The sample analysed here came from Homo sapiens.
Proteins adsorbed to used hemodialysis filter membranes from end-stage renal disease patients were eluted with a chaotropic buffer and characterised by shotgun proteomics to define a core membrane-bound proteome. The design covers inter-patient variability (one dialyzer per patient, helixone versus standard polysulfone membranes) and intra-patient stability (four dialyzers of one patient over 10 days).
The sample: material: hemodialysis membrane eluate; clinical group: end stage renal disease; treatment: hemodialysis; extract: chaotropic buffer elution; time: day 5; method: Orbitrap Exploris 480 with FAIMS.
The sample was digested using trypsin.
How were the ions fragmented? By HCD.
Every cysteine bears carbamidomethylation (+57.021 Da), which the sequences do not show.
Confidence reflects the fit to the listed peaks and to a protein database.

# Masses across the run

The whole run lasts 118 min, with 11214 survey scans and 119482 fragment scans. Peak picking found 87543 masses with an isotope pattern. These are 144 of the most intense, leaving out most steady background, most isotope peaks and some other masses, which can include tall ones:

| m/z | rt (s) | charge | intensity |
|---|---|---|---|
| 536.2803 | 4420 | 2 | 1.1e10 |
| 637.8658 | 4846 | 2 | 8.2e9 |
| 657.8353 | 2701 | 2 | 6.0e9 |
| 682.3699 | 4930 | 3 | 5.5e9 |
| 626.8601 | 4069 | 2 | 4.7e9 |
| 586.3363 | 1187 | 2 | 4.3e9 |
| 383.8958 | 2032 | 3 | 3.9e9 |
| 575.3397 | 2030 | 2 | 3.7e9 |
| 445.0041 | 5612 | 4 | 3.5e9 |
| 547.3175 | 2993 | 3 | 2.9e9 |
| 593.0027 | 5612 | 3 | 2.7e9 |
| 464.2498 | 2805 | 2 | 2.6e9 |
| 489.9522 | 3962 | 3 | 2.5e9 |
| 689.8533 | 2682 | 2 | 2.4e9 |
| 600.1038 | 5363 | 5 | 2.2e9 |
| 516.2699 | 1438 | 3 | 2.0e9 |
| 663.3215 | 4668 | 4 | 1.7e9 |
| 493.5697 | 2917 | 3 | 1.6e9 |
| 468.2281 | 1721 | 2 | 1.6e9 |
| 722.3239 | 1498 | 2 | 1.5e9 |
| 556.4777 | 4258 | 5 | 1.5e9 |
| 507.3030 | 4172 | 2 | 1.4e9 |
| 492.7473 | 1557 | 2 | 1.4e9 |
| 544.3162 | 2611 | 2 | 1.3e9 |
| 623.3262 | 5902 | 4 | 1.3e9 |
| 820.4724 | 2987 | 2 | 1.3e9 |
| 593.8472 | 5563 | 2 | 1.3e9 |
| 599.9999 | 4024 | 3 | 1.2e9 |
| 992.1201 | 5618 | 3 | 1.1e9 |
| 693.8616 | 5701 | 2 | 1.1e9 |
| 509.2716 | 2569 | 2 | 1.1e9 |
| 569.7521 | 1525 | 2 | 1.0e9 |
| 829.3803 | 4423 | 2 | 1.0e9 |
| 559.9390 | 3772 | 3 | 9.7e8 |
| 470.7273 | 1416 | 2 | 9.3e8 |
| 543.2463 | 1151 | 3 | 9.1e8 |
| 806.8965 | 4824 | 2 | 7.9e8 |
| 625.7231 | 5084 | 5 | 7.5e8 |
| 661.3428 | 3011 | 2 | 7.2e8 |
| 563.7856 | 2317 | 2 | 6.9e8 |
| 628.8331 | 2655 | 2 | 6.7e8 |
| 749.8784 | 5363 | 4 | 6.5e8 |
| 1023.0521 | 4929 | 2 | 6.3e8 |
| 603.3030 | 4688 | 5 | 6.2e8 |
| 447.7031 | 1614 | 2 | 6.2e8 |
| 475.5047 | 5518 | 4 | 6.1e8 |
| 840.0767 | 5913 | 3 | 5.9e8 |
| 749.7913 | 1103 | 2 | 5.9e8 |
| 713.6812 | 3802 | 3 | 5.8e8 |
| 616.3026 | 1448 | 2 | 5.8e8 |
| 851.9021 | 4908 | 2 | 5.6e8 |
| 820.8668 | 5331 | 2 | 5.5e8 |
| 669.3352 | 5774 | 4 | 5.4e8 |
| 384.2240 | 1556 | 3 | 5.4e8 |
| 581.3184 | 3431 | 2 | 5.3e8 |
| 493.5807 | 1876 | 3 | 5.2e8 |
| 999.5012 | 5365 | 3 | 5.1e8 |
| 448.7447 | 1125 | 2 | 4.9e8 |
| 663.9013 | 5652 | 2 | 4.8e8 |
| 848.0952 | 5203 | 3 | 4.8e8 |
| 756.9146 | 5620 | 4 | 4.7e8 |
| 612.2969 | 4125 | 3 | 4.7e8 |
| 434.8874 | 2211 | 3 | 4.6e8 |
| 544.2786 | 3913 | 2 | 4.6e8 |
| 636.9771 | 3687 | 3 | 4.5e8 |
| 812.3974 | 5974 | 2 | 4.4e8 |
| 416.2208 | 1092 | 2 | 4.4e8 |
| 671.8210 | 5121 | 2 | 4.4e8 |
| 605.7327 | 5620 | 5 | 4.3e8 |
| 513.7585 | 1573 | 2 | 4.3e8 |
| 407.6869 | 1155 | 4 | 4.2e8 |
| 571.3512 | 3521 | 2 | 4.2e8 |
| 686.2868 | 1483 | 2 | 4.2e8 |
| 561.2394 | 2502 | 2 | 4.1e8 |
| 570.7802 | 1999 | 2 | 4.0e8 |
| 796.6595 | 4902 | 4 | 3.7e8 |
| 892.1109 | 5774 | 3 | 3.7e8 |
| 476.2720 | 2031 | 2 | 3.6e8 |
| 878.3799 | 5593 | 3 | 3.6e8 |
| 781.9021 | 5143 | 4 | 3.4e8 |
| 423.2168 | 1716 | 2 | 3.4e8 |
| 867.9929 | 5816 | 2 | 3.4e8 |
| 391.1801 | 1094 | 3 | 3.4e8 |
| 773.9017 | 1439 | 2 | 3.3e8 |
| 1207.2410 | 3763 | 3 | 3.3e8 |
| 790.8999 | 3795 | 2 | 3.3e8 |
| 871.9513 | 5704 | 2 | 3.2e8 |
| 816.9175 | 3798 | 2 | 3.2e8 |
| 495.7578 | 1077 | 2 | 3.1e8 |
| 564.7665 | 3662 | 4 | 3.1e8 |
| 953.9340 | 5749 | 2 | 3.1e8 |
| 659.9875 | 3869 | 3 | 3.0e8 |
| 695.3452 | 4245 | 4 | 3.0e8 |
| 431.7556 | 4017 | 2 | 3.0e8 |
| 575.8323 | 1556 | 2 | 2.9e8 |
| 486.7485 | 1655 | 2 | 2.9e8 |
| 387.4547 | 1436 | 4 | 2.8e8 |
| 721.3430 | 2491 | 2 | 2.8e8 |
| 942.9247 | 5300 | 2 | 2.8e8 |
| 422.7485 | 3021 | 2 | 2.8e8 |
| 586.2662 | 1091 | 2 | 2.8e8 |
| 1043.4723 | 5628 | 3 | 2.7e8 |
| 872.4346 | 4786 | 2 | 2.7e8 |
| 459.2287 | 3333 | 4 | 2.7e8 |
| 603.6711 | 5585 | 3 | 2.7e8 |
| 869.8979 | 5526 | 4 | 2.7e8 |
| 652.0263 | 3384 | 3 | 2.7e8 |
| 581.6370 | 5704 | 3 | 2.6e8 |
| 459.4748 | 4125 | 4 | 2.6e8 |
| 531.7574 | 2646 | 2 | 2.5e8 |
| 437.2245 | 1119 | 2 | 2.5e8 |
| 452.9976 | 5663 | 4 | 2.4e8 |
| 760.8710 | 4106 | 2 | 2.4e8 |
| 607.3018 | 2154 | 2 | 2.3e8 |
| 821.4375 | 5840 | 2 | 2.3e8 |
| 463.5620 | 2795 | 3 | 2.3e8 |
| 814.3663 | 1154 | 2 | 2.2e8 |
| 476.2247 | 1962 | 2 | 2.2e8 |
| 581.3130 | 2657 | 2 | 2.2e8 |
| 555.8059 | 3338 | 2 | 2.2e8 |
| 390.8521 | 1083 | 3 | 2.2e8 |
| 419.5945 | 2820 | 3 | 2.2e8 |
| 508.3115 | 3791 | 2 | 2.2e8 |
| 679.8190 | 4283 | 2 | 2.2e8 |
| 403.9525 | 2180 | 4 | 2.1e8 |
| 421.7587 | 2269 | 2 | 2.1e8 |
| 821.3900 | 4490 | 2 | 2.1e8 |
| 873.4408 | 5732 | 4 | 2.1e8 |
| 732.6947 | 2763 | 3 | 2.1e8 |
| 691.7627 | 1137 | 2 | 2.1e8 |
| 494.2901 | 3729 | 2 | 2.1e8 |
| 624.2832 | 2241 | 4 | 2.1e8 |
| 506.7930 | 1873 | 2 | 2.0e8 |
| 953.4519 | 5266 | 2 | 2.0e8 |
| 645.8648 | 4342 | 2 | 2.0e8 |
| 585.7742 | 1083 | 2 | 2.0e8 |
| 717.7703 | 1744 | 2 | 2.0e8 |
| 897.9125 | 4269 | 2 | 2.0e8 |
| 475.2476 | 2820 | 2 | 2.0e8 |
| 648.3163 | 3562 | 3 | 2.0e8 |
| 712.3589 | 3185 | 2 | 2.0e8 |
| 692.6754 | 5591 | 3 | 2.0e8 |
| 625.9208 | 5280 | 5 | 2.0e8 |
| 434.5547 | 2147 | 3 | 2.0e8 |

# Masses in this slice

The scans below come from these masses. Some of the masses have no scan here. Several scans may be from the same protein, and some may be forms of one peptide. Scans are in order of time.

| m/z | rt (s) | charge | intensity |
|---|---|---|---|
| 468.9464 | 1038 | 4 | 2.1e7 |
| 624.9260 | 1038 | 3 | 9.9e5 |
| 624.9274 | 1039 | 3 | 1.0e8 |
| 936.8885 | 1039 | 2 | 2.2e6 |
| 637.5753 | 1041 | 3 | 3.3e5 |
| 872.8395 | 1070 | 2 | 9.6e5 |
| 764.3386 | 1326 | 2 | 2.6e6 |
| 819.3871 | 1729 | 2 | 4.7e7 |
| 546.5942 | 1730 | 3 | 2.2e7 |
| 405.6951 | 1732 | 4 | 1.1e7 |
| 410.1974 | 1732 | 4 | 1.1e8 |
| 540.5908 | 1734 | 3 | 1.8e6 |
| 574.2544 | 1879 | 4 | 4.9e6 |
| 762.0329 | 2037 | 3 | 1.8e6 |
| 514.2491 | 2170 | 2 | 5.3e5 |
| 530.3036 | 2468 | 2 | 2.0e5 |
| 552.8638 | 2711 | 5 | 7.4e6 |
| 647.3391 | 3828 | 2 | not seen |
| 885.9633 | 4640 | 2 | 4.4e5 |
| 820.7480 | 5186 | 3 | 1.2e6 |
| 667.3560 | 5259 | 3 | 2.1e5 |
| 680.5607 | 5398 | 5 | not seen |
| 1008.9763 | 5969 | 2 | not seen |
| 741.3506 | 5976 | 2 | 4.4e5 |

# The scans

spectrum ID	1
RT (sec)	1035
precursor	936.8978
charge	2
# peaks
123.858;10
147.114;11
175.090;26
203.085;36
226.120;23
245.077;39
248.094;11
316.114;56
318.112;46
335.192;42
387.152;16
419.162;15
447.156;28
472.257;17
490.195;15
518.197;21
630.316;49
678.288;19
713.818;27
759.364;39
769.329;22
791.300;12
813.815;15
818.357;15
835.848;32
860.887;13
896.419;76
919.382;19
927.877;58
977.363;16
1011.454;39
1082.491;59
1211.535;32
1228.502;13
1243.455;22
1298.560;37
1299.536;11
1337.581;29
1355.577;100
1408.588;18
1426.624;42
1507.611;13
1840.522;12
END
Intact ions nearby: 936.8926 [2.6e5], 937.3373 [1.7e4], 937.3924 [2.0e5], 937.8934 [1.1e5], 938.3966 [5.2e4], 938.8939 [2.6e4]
Candidate peptides:
1) MADEAGSEADHEGTHSTK, probability 90%
Fragment annotation:
mz,ion
1355.577,y13
896.419,y8
1082.491,y10
927.877,prec-H2O²⁺
316.114,int(ADE)
630.316,y6
318.112,b3
1426.624,y14
335.192,y3
1011.454,y9
759.364,y7
245.077,int(DE)
1298.560,y12
203.085,b2
835.848,y16²⁺
1211.535,y11
1337.581,y13-H2O
447.156,b4
713.818,y14²⁺
175.090,a2
769.329,y15-H2O²⁺
1243.455,b12
518.197,b5
678.288,y13²⁺
1408.588,y14-H2O
472.257,y4
977.363,b10
387.152,int(ADEA)
490.195,a5
419.162,a4
791.300,b8
147.114,y1

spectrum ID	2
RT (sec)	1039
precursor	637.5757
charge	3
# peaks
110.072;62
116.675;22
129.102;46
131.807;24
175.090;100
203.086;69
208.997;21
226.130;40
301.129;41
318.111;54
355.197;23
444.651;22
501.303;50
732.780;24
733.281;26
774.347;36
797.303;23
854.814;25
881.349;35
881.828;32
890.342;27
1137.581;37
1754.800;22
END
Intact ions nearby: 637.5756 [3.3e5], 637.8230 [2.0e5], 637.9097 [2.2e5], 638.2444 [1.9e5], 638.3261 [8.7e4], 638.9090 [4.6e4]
Candidate peptides:
1) MADEAGSEADHEGTHSTK + a calcium ion in place of two protons (+37.947 Da) (site open), probability 40%
Fragment annotation:
mz,ion
175.090,a2
203.086,b2
110.072,Imm-H
318.111,b3
129.102,y1-H2O
881.349,y17-H2O²⁺
881.828,y17-NH3²⁺
890.342,y17²⁺
733.281,y14²⁺ 13C
854.814,y16²⁺
732.780,y14²⁺
797.303,y7

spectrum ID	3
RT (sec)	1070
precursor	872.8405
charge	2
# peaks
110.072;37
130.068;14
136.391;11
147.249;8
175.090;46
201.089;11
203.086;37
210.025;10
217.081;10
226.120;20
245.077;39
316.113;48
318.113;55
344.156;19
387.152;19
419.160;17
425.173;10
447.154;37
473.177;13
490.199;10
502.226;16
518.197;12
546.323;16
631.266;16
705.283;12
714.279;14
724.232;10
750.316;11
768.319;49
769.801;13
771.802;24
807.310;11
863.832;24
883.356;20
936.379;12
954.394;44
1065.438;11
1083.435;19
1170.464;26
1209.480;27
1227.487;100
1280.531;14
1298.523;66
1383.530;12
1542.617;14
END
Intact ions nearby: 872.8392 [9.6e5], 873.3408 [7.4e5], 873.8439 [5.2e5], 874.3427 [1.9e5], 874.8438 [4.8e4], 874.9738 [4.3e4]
Against scan 1, the neutral mass is about 128.11 Da lighter. Recurring here: scan 1's b2, b3, b4 and b5. Shifted by that mass: scan 1's y8 to 768.319 (y7 here), y9 to 883.356 (y8 here), y10 to 954.394 (y9 here), y11 to 1083.435 (y10 here), y12 to 1170.464 (y11 here).
Candidate peptides:
1) MADEAGSEADHEGTHST, probability 99%
Fragment annotation:
mz,ion
1227.487,y12
1298.523,y13
318.113,b3
768.319,y7
316.113,int(ADE)
175.090,a2
954.394,y9
245.077,int(DE)
203.086,b2
447.154,b4
110.072,Imm-H
1209.480,y12-H2O
1170.464,y11
863.832,prec-H2O²⁺
771.802,y15²⁺
883.356,y8
387.152,int(ADEA)
1083.435,y10
344.156,y3
419.160,a4
631.266,y6
502.226,y5
1542.617,y15
714.279,y14²⁺
1280.531,y13-H2O
769.801,b15²⁺
1383.530,b14-H2O
705.283,y14-H2O²⁺
936.379,y9-H2O
518.197,b5
807.310,y16²⁺
750.316,y7-H2O
201.089,int(EA)
1065.438,y10-H2O
217.081,int(SE)
490.199,a5

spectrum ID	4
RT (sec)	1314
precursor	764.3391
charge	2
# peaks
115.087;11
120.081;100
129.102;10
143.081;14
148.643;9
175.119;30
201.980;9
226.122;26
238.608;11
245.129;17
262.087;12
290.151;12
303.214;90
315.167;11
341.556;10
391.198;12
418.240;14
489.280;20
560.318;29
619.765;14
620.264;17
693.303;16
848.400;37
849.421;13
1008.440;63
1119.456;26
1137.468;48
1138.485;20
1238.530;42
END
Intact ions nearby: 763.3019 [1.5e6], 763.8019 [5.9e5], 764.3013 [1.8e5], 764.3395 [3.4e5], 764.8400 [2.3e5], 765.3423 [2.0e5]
Candidate peptides: no reliable match

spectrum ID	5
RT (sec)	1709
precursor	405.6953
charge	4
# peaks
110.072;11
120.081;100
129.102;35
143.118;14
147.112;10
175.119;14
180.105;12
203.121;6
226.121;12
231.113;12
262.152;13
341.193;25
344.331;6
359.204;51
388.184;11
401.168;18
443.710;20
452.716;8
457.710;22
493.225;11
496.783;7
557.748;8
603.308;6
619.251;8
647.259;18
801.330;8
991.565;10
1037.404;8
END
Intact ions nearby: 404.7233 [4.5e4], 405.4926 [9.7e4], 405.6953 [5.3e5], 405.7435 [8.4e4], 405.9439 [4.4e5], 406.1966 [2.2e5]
Candidate peptides:
1) (pyro)-ESSSHHPGIAEFPSR, probability 70%
Fragment annotation:
mz,ion
120.081,Imm-F
359.204,y3
341.193,y3-H2O
457.710,b9²⁺
401.168,b8²⁺
647.259,b6
175.119,y1
262.152,y2
180.105,y3²⁺
493.225,b10²⁺
110.072,Imm-H
557.748,b11²⁺
801.330,b8

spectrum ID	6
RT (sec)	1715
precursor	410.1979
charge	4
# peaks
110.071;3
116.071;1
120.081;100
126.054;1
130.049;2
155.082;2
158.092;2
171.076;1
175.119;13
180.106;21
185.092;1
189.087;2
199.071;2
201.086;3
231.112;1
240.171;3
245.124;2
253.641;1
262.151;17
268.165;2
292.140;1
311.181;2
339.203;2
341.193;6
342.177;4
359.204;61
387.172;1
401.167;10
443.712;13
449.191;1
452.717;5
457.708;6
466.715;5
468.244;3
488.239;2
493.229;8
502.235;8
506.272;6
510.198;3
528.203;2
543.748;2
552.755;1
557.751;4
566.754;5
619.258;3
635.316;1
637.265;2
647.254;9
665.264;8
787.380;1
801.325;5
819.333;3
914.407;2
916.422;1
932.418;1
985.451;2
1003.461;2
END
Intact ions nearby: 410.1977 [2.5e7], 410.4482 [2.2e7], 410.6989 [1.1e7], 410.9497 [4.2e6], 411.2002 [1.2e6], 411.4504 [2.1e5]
Candidate peptides:
1) ESSSHHPGIAEFPSR, probability 99%
Fragment annotation:
mz,ion
120.081,Imm-F
359.204,y3
180.106,y3²⁺
262.151,y2
175.119,y1
401.167,b8-H2O²⁺
647.254,b6-H2O
493.229,b10-H2O²⁺
502.235,b10²⁺
665.264,b6
457.708,b9-H2O²⁺
341.193,y3-H2O
506.272,y4
466.715,b9²⁺
566.754,b11²⁺
801.325,b8-H2O
342.177,y3-NH3
557.751,b11-H2O²⁺
510.198,b5-H2O
819.333,b8
201.086,int(AE)
110.071,Imm-H
468.244,int(PGIAE)
914.407,b9-H2O
245.124,y2-NH3
637.265,a6
268.165,int(PGI)
199.071,b2-H2O
528.203,b5
155.082,int(PG)
158.092,y1-NH3
339.203,int(PGIA)
1003.461,b10
189.087,a2
985.451,b10-H2O
932.418,b9
253.641,y4²⁺
449.191,int(SSHH)
185.092,int(PS)
635.316,y5
292.140,int(HPG)

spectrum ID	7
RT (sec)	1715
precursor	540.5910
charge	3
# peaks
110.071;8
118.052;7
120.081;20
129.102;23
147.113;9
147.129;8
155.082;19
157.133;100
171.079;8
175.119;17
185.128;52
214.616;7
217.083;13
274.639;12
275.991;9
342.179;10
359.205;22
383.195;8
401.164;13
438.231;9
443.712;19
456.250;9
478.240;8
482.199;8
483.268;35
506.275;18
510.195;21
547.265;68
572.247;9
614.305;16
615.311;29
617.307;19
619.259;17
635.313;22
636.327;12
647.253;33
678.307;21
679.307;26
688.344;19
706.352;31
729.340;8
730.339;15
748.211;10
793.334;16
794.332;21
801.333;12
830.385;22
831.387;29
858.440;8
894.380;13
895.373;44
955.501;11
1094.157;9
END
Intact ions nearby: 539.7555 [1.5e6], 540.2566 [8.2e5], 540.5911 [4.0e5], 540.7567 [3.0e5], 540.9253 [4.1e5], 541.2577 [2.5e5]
Candidate peptides:
1) ESSSHHPGIAE(-h2o)FPSR, probability 50%
Fragment annotation:
mz,ion
647.253,b6-H2O
615.311,y11²⁺
359.205,y3
510.195,b5-H2O
120.081,Imm-F
617.307,y5
688.344,y6
506.275,y4
175.119,y1
401.164,b8-H2O²⁺
217.083,b2
801.333,b8-H2O
955.501,y9
342.179,y3-NH3
858.440,y8
110.071,Imm-H

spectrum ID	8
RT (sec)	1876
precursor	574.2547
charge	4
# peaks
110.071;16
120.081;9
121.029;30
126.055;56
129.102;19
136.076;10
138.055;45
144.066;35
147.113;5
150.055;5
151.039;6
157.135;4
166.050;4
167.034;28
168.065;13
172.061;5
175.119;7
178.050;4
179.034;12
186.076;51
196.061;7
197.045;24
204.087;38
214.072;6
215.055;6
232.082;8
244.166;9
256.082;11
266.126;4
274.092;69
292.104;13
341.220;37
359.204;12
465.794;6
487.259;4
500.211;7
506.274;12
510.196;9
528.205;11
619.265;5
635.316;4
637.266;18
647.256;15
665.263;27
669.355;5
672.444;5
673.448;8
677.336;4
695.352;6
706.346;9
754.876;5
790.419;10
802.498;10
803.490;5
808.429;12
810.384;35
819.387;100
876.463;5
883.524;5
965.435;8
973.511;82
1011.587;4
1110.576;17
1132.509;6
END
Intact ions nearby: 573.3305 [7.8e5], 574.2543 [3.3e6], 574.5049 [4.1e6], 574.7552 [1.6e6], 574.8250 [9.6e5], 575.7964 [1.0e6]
Candidate peptides:
1) ESSSHHPGIAEFPSR, carrying O-linked sugar of composition HexNAc1Hex1NeuAc1 (+656.228 Da) at an undetermined site, probability 90%
Fragment annotation:
mz,ion
819.387,Y0²⁺
973.511,y9
274.092,NeuAc-H2O oxonium
186.076,HexNAc-H2O oxonium
138.055,HexNAc fragment oxonium
204.087,HexNAc oxonium
144.066,HexNAc fragment oxonium
665.263,b6
637.266,a6
1110.576,y10
110.071,Imm-H
647.256,b6-H2O
292.104,NeuAc oxonium
168.065,HexNAc-2H2O oxonium
506.274,y4
359.204,y3
528.205,b5
706.346,y6
510.196,b5-H2O
120.081,Imm-F
500.211,a5
175.119,y1
1132.509,b11
876.463,y8
754.876,y14²⁺
635.316,y5
487.259,y9²⁺

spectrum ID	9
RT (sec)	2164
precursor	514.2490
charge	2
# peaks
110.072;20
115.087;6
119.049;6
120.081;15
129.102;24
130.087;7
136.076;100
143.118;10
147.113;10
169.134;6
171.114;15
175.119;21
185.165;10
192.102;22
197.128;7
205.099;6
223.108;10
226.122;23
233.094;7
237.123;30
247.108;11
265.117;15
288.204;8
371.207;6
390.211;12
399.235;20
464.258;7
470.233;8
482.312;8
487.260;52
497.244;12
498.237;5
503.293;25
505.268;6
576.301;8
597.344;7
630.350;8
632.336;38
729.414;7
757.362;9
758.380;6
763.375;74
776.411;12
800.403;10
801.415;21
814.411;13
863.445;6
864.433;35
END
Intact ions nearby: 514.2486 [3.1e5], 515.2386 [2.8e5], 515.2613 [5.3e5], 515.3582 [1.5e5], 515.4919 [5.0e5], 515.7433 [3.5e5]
Candidate peptides:
1) YTMEINTR, probability 99%
Fragment annotation:
mz,ion
136.076,Imm-Y
763.375,y6
632.336,y5
864.433,y7
237.123,a2
503.293,y4
175.119,y1
265.117,b2
390.211,y3
247.108,b2-H2O
233.094,int(TM)
205.099,int(TM-CO)

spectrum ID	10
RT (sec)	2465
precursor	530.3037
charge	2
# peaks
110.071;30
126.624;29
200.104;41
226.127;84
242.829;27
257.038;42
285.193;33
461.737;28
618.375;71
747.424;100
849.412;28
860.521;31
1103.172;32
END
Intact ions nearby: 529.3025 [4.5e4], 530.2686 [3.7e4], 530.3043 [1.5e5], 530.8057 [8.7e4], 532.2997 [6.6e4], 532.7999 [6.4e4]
Candidate peptides:
1) AGALEMALKR, probability 90%
Fragment annotation:
mz,ion
747.424,y6
618.375,y5
200.104,b3

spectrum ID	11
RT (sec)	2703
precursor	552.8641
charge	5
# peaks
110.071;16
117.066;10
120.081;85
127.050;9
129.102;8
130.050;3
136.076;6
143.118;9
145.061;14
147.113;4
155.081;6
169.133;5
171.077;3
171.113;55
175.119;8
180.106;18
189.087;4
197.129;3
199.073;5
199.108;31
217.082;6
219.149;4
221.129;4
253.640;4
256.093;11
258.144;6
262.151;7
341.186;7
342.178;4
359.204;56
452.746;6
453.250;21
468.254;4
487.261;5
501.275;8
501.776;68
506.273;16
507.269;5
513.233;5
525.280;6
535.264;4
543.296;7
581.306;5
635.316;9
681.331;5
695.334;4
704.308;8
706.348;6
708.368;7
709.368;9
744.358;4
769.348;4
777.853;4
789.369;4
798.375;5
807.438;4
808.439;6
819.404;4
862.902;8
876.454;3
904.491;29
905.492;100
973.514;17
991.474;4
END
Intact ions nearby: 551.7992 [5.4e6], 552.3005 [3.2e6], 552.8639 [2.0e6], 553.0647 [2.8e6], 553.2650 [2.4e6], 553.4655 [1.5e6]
Against scan 6, this peptide measures about 1122.52 Da heavier. Recurring here: that scan's y1, y2, y3, y3²⁺, y4, y4²⁺ and y5.
Candidate peptides:
1) GSESGIFTN(deam)TKESSSHHPGIAEFPSR, probability 75%
Fragment annotation:
mz,ion
120.081,Imm-F
359.204,y3
180.106,y3²⁺
973.514,y9
110.071,Imm-H
506.273,y4
145.061,b2
256.093,b3-H2O
117.066,a2
127.050,b2-H2O
635.316,y5
175.119,y1
262.151,y2
706.348,y6
258.144,int(SGI)
487.261,y9²⁺
513.233,b6-H2O
991.474,y18²⁺
342.178,y3-NH3
253.640,y4²⁺
876.454,y8

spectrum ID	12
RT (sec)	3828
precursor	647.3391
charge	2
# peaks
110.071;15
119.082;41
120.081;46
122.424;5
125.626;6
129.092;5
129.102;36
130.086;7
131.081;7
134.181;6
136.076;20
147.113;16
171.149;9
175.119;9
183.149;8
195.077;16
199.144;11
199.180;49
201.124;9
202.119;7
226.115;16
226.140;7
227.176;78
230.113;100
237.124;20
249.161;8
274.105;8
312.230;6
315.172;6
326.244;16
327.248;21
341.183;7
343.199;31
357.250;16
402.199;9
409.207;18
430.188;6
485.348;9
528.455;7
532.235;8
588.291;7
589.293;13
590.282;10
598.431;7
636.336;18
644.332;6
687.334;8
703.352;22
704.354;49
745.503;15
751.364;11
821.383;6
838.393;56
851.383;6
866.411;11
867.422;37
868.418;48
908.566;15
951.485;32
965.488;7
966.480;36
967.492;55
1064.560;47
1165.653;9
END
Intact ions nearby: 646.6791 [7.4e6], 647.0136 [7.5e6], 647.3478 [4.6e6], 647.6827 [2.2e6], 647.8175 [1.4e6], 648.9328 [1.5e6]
Candidate peptides:
1) TQLISDGGIFDK, probability 99%
Fragment annotation:
mz,ion
230.113,b2
838.393,y8
1064.560,y10
120.081,Imm-F
129.102,y1-H2O
951.485,y9
343.199,b3
409.207,y3
636.336,y6
147.113,y1
751.364,y7
588.291,y11-NH3²⁺
130.086,y1-NH3
202.119,a2

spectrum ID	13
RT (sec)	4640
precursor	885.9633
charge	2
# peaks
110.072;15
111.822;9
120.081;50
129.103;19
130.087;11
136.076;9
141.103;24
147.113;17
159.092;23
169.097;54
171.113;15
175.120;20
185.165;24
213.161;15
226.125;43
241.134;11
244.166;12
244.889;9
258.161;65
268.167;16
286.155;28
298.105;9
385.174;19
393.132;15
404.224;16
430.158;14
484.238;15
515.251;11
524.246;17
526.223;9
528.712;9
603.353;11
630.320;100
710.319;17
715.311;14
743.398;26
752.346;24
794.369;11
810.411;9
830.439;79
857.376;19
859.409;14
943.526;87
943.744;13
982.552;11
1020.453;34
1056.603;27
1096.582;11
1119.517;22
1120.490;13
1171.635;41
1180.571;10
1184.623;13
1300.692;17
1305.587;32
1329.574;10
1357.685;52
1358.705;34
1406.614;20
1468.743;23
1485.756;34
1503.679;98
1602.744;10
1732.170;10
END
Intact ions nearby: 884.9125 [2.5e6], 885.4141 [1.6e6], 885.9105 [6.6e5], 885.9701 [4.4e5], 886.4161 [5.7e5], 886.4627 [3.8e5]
Candidate peptides:
1) WVQGEDILSLPEGTAR, probability 90%
Fragment annotation:
mz,ion
630.320,y6
943.526,y9
830.439,y8
258.161,a2
1357.685,y13
1171.635,y11
1485.756,y14
286.155,b2
1056.603,y10
743.398,y7
159.092,Imm-W
1468.743,y14-NH3
175.120,y1
385.174,int(PEGT)
1300.692,y12
404.224,y4
715.311,b6
430.158,int(QGED)
515.251,y5-H2O
Likely interfering peptide: APVPTGEVYFADSFDR, charge 2, m/z 885.93; its peaks: b2 169.097, b3 268.167, y4 524.246, y7 857.376, y9 1119.517, y13 1503.679, y14 1602.744

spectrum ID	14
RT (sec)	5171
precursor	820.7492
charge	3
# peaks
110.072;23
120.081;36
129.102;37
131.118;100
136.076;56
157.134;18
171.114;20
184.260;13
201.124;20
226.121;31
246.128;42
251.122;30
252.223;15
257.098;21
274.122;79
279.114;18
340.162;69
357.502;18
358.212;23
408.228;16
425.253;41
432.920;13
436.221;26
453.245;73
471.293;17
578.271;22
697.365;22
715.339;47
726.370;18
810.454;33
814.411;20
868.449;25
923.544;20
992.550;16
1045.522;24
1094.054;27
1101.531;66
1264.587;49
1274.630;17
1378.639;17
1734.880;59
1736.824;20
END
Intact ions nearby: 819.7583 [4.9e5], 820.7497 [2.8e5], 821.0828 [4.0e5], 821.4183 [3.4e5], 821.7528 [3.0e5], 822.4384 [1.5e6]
Candidate peptides:
1) LCPGGQLPFLLYGTEVHTDTNK, probability 90%
Fragment annotation:
mz,ion
274.122,b2
453.245,int(PGGQL)
340.162,int(PGGQ)
1101.531,y10
1734.880,y15
136.076,Imm-Y
1264.587,y11
715.339,y6
246.128,a2
129.102,y1-H2O
120.081,Imm-F
1094.054,y20²⁺
1045.522,y19²⁺
110.072,Imm-H
358.212,int(LPF)
578.271,y5
814.411,y7
726.370,b7

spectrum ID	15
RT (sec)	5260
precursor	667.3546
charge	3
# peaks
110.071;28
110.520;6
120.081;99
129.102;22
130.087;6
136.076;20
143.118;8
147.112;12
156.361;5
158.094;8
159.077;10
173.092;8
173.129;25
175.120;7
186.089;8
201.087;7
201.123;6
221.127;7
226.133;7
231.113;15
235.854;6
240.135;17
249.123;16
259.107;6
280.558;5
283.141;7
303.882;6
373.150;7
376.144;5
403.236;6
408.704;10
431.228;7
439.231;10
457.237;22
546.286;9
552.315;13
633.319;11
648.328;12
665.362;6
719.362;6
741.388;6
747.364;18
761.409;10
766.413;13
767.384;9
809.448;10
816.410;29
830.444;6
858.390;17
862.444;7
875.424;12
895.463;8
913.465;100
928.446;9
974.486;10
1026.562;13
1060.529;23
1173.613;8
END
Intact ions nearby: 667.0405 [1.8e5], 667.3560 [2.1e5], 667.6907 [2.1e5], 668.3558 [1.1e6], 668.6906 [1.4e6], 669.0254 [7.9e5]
Candidate peptides:
1) TSLHIVDFLVQNSGNLDK, probability 99%
Fragment annotation:
mz,ion
913.465,b8
120.081,Imm-F
110.071,Imm-H
173.129,int(SL-CO)
457.237,b8²⁺
129.102,y1-H2O
747.364,y7
858.390,y8-NH3
766.413,b7
552.315,b5
1026.562,b9
875.424,y8
147.112,y1
633.319,y6
974.486,y9
439.231,b4
546.286,y5
895.463,b8-H2O
130.087,y1-NH3
719.362,b13-NH3²⁺
201.123,int(SL)

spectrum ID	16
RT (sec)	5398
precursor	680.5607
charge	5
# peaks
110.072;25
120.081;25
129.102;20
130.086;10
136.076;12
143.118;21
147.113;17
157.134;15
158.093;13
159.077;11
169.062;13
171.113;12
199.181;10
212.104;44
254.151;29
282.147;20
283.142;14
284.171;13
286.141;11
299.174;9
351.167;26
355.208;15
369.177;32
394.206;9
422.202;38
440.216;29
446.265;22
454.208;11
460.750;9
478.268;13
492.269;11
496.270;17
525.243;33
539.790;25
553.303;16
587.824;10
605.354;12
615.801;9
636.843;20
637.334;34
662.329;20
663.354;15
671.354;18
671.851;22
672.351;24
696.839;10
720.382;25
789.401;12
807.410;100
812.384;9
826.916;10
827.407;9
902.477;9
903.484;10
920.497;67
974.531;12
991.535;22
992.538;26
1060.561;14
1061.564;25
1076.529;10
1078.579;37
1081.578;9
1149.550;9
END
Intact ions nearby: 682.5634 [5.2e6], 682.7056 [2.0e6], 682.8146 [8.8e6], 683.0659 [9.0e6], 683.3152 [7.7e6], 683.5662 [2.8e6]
Candidate peptides:
1) GQPRGPVDLSATEALGPLSN(deam)AMVLQPPAPMPRK picked at isotope +2, probability 30%
2) GQPRGPVDLSATEALGPLSNAMVLQ(deam)PPAPMPRK picked at isotope +2, probability 10%
3) GQPRGPVDLSATEALGPLSNAMVLQPPAPMPRK picked at isotope +3, probability 5%
The extra dalton could be deamidation or an isotope peak.
Fragment annotation (first sequence):
mz,ion
807.410,b8
920.497,b9
1078.579,b11
369.177,int(GPVD)
254.151,int(GPV)
539.790,b11²⁺
1061.564,b11-H2O 13C
129.102,y1-H2O
147.113,y1
496.270,b5
283.142,b3
1060.561,b11-H2O
158.093,a2
169.062,b2-NH3
789.401,b8-H2O
903.484,b9-NH3
130.086,y1-NH3
902.477,y26³⁺
460.750,b9²⁺

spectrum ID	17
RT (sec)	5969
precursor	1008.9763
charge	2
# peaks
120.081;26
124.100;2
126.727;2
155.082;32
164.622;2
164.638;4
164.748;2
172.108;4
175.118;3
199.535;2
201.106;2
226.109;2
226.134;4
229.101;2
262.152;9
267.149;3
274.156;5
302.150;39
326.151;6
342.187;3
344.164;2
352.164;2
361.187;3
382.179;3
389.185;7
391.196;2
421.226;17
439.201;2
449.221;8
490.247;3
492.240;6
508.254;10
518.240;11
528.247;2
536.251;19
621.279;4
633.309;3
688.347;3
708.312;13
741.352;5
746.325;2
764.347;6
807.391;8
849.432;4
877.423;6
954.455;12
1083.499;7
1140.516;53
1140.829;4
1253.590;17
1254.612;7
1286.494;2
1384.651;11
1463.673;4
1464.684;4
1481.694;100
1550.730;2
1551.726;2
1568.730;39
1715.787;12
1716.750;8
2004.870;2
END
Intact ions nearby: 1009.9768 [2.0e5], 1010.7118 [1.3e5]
Candidate peptides:
1) PGFFSPMLGEFVSETESR, probability 99%
Fragment annotation:
mz,ion
1481.694,y13
1140.516,y10
1568.730,y14
302.150,b3
155.082,b2
120.081,Imm-F
536.251,b5
1253.590,y11
421.226,a4
708.312,y6
954.455,y8
1715.787,y15
518.240,b5-H2O
1384.651,y12
508.254,a5
262.152,y2
449.221,b4
807.391,y7
1083.499,y9
492.240,y4
764.347,b7
877.423,b8
741.352,y13²⁺
274.156,a3
1464.684,y13-NH3
849.432,a8
621.279,y5
1463.673,y13-H2O
633.309,b6
382.179,int(FFS)
175.118,y1
342.187,int(PML)
1551.726,y14-NH3
391.196,y3
352.164,int(GFF)
528.247,int(PMLGE)
1550.730,y14-H2O
229.101,int(PM)
439.201,int(GFFS)
201.106,int(PM-CO)
746.325,b7-H2O

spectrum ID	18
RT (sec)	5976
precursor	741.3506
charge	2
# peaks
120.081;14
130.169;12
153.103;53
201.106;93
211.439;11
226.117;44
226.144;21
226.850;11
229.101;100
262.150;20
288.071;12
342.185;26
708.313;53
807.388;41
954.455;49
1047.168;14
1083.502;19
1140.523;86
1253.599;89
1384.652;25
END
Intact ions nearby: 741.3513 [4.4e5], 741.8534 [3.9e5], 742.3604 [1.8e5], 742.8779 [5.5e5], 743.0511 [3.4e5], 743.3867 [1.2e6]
Compared with scan 17, the neutral mass is about 535.25 Da lighter. Recurring here: that scan's y2, y6, y7, y8, y9, y10, y11 and y12. Shifted by that mass: that scan's b7 to 229.101 (b2 here).
Candidate peptides:
1) PMLGEFVSETESR, probability 99%
Fragment annotation:
mz,ion
229.101,b2
201.106,a2
1253.599,y11
1140.523,y10
708.313,y6
954.455,y8
807.388,y7
342.185,b3
1384.652,y12
262.150,y2
1083.502,y9
120.081,Imm-F

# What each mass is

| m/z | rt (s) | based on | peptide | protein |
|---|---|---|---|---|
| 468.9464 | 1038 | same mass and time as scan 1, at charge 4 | MADEAGSEADHEGTHSTK | FGA |
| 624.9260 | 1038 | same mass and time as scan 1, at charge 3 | MADEAGSEADHEGTHSTK | FGA |
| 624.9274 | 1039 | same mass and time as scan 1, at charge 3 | MADEAGSEADHEGTHSTK | FGA |
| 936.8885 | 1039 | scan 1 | MADEAGSEADHEGTHSTK | FGA |
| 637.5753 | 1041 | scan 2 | MADEAGSEADHEGTHSTK plus a calcium ion in place of two protons (+37.947 Da), site not determined (only a guess) | FGA, if the peptide is right |
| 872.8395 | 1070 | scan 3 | MADEAGSEADHEGTHST | FGA |
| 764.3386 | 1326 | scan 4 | unknown | - |
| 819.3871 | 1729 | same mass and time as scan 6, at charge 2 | ESSSHHPGIAEFPSR | FGA |
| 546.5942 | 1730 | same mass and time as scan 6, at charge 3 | ESSSHHPGIAEFPSR | FGA |
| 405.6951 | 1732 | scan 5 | (pyro)-ESSSHHPGIAEFPSR (uncertain) | FGA, if the peptide is right |
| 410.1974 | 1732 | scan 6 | ESSSHHPGIAEFPSR | FGA |
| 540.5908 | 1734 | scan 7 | ESSSHHPGIAE(-h2o)FPSR (only a guess) | FGA, if the peptide is right |
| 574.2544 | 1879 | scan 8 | ESSSHHPGIAEFPSR and O-linked sugar of composition HexNAc1Hex1NeuAc1 (+656.228 Da), position not fixed by the fragments | FGA |
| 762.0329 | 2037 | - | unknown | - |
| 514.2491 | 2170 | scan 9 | YTMEINTR | ALOX12 |
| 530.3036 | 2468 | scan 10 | AGALEMALKR | ALOX12 |
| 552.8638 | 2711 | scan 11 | GSESGIFTN(deam)TKESSSHHPGIAEFPSR (uncertain) | FGA, if the peptide is right |
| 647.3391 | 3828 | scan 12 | TQLISDGGIFDK | ALOX12 |
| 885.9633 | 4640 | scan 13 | WVQGEDILSLPEGTAR | ALOX12 |
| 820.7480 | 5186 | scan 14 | LCPGGQLPFLLYGTEVHTDTNK | CLIC1 |
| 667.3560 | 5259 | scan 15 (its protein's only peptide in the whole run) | TSLHIVDFLVQNSGNLDK | ASAP2 (rests on one peptide) |
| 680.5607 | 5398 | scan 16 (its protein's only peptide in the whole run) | GQPRGPVDLSATEALGPLSN(deam)AMVLQPPAPMPRK picked at isotope +2 (only a guess) | ASAP2, if the peptide is right (rests on one peptide) |
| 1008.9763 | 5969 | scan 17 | PGFFSPMLGEFVSETESR | FGA |
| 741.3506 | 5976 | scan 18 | PMLGEFVSETESR | FGA |

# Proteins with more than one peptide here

- Scans 1, 3, 6, 8, 17 and 18: 5 peptides of Fibrinogen alpha chain (FGA, P02671). These scans cover residues 530-547, 559-573 and 603-620 of its 866 residues. Scans 2, 5, 7 and 11 may belong here too.
- Scans 9, 10, 12 and 13: 4 peptides of Polyunsaturated fatty acid lipoxygenase ALOX12 (ALOX12, P18054). These scans cover residues 99-114, 180-189, 395-402 and 405-416 of its 663 residues.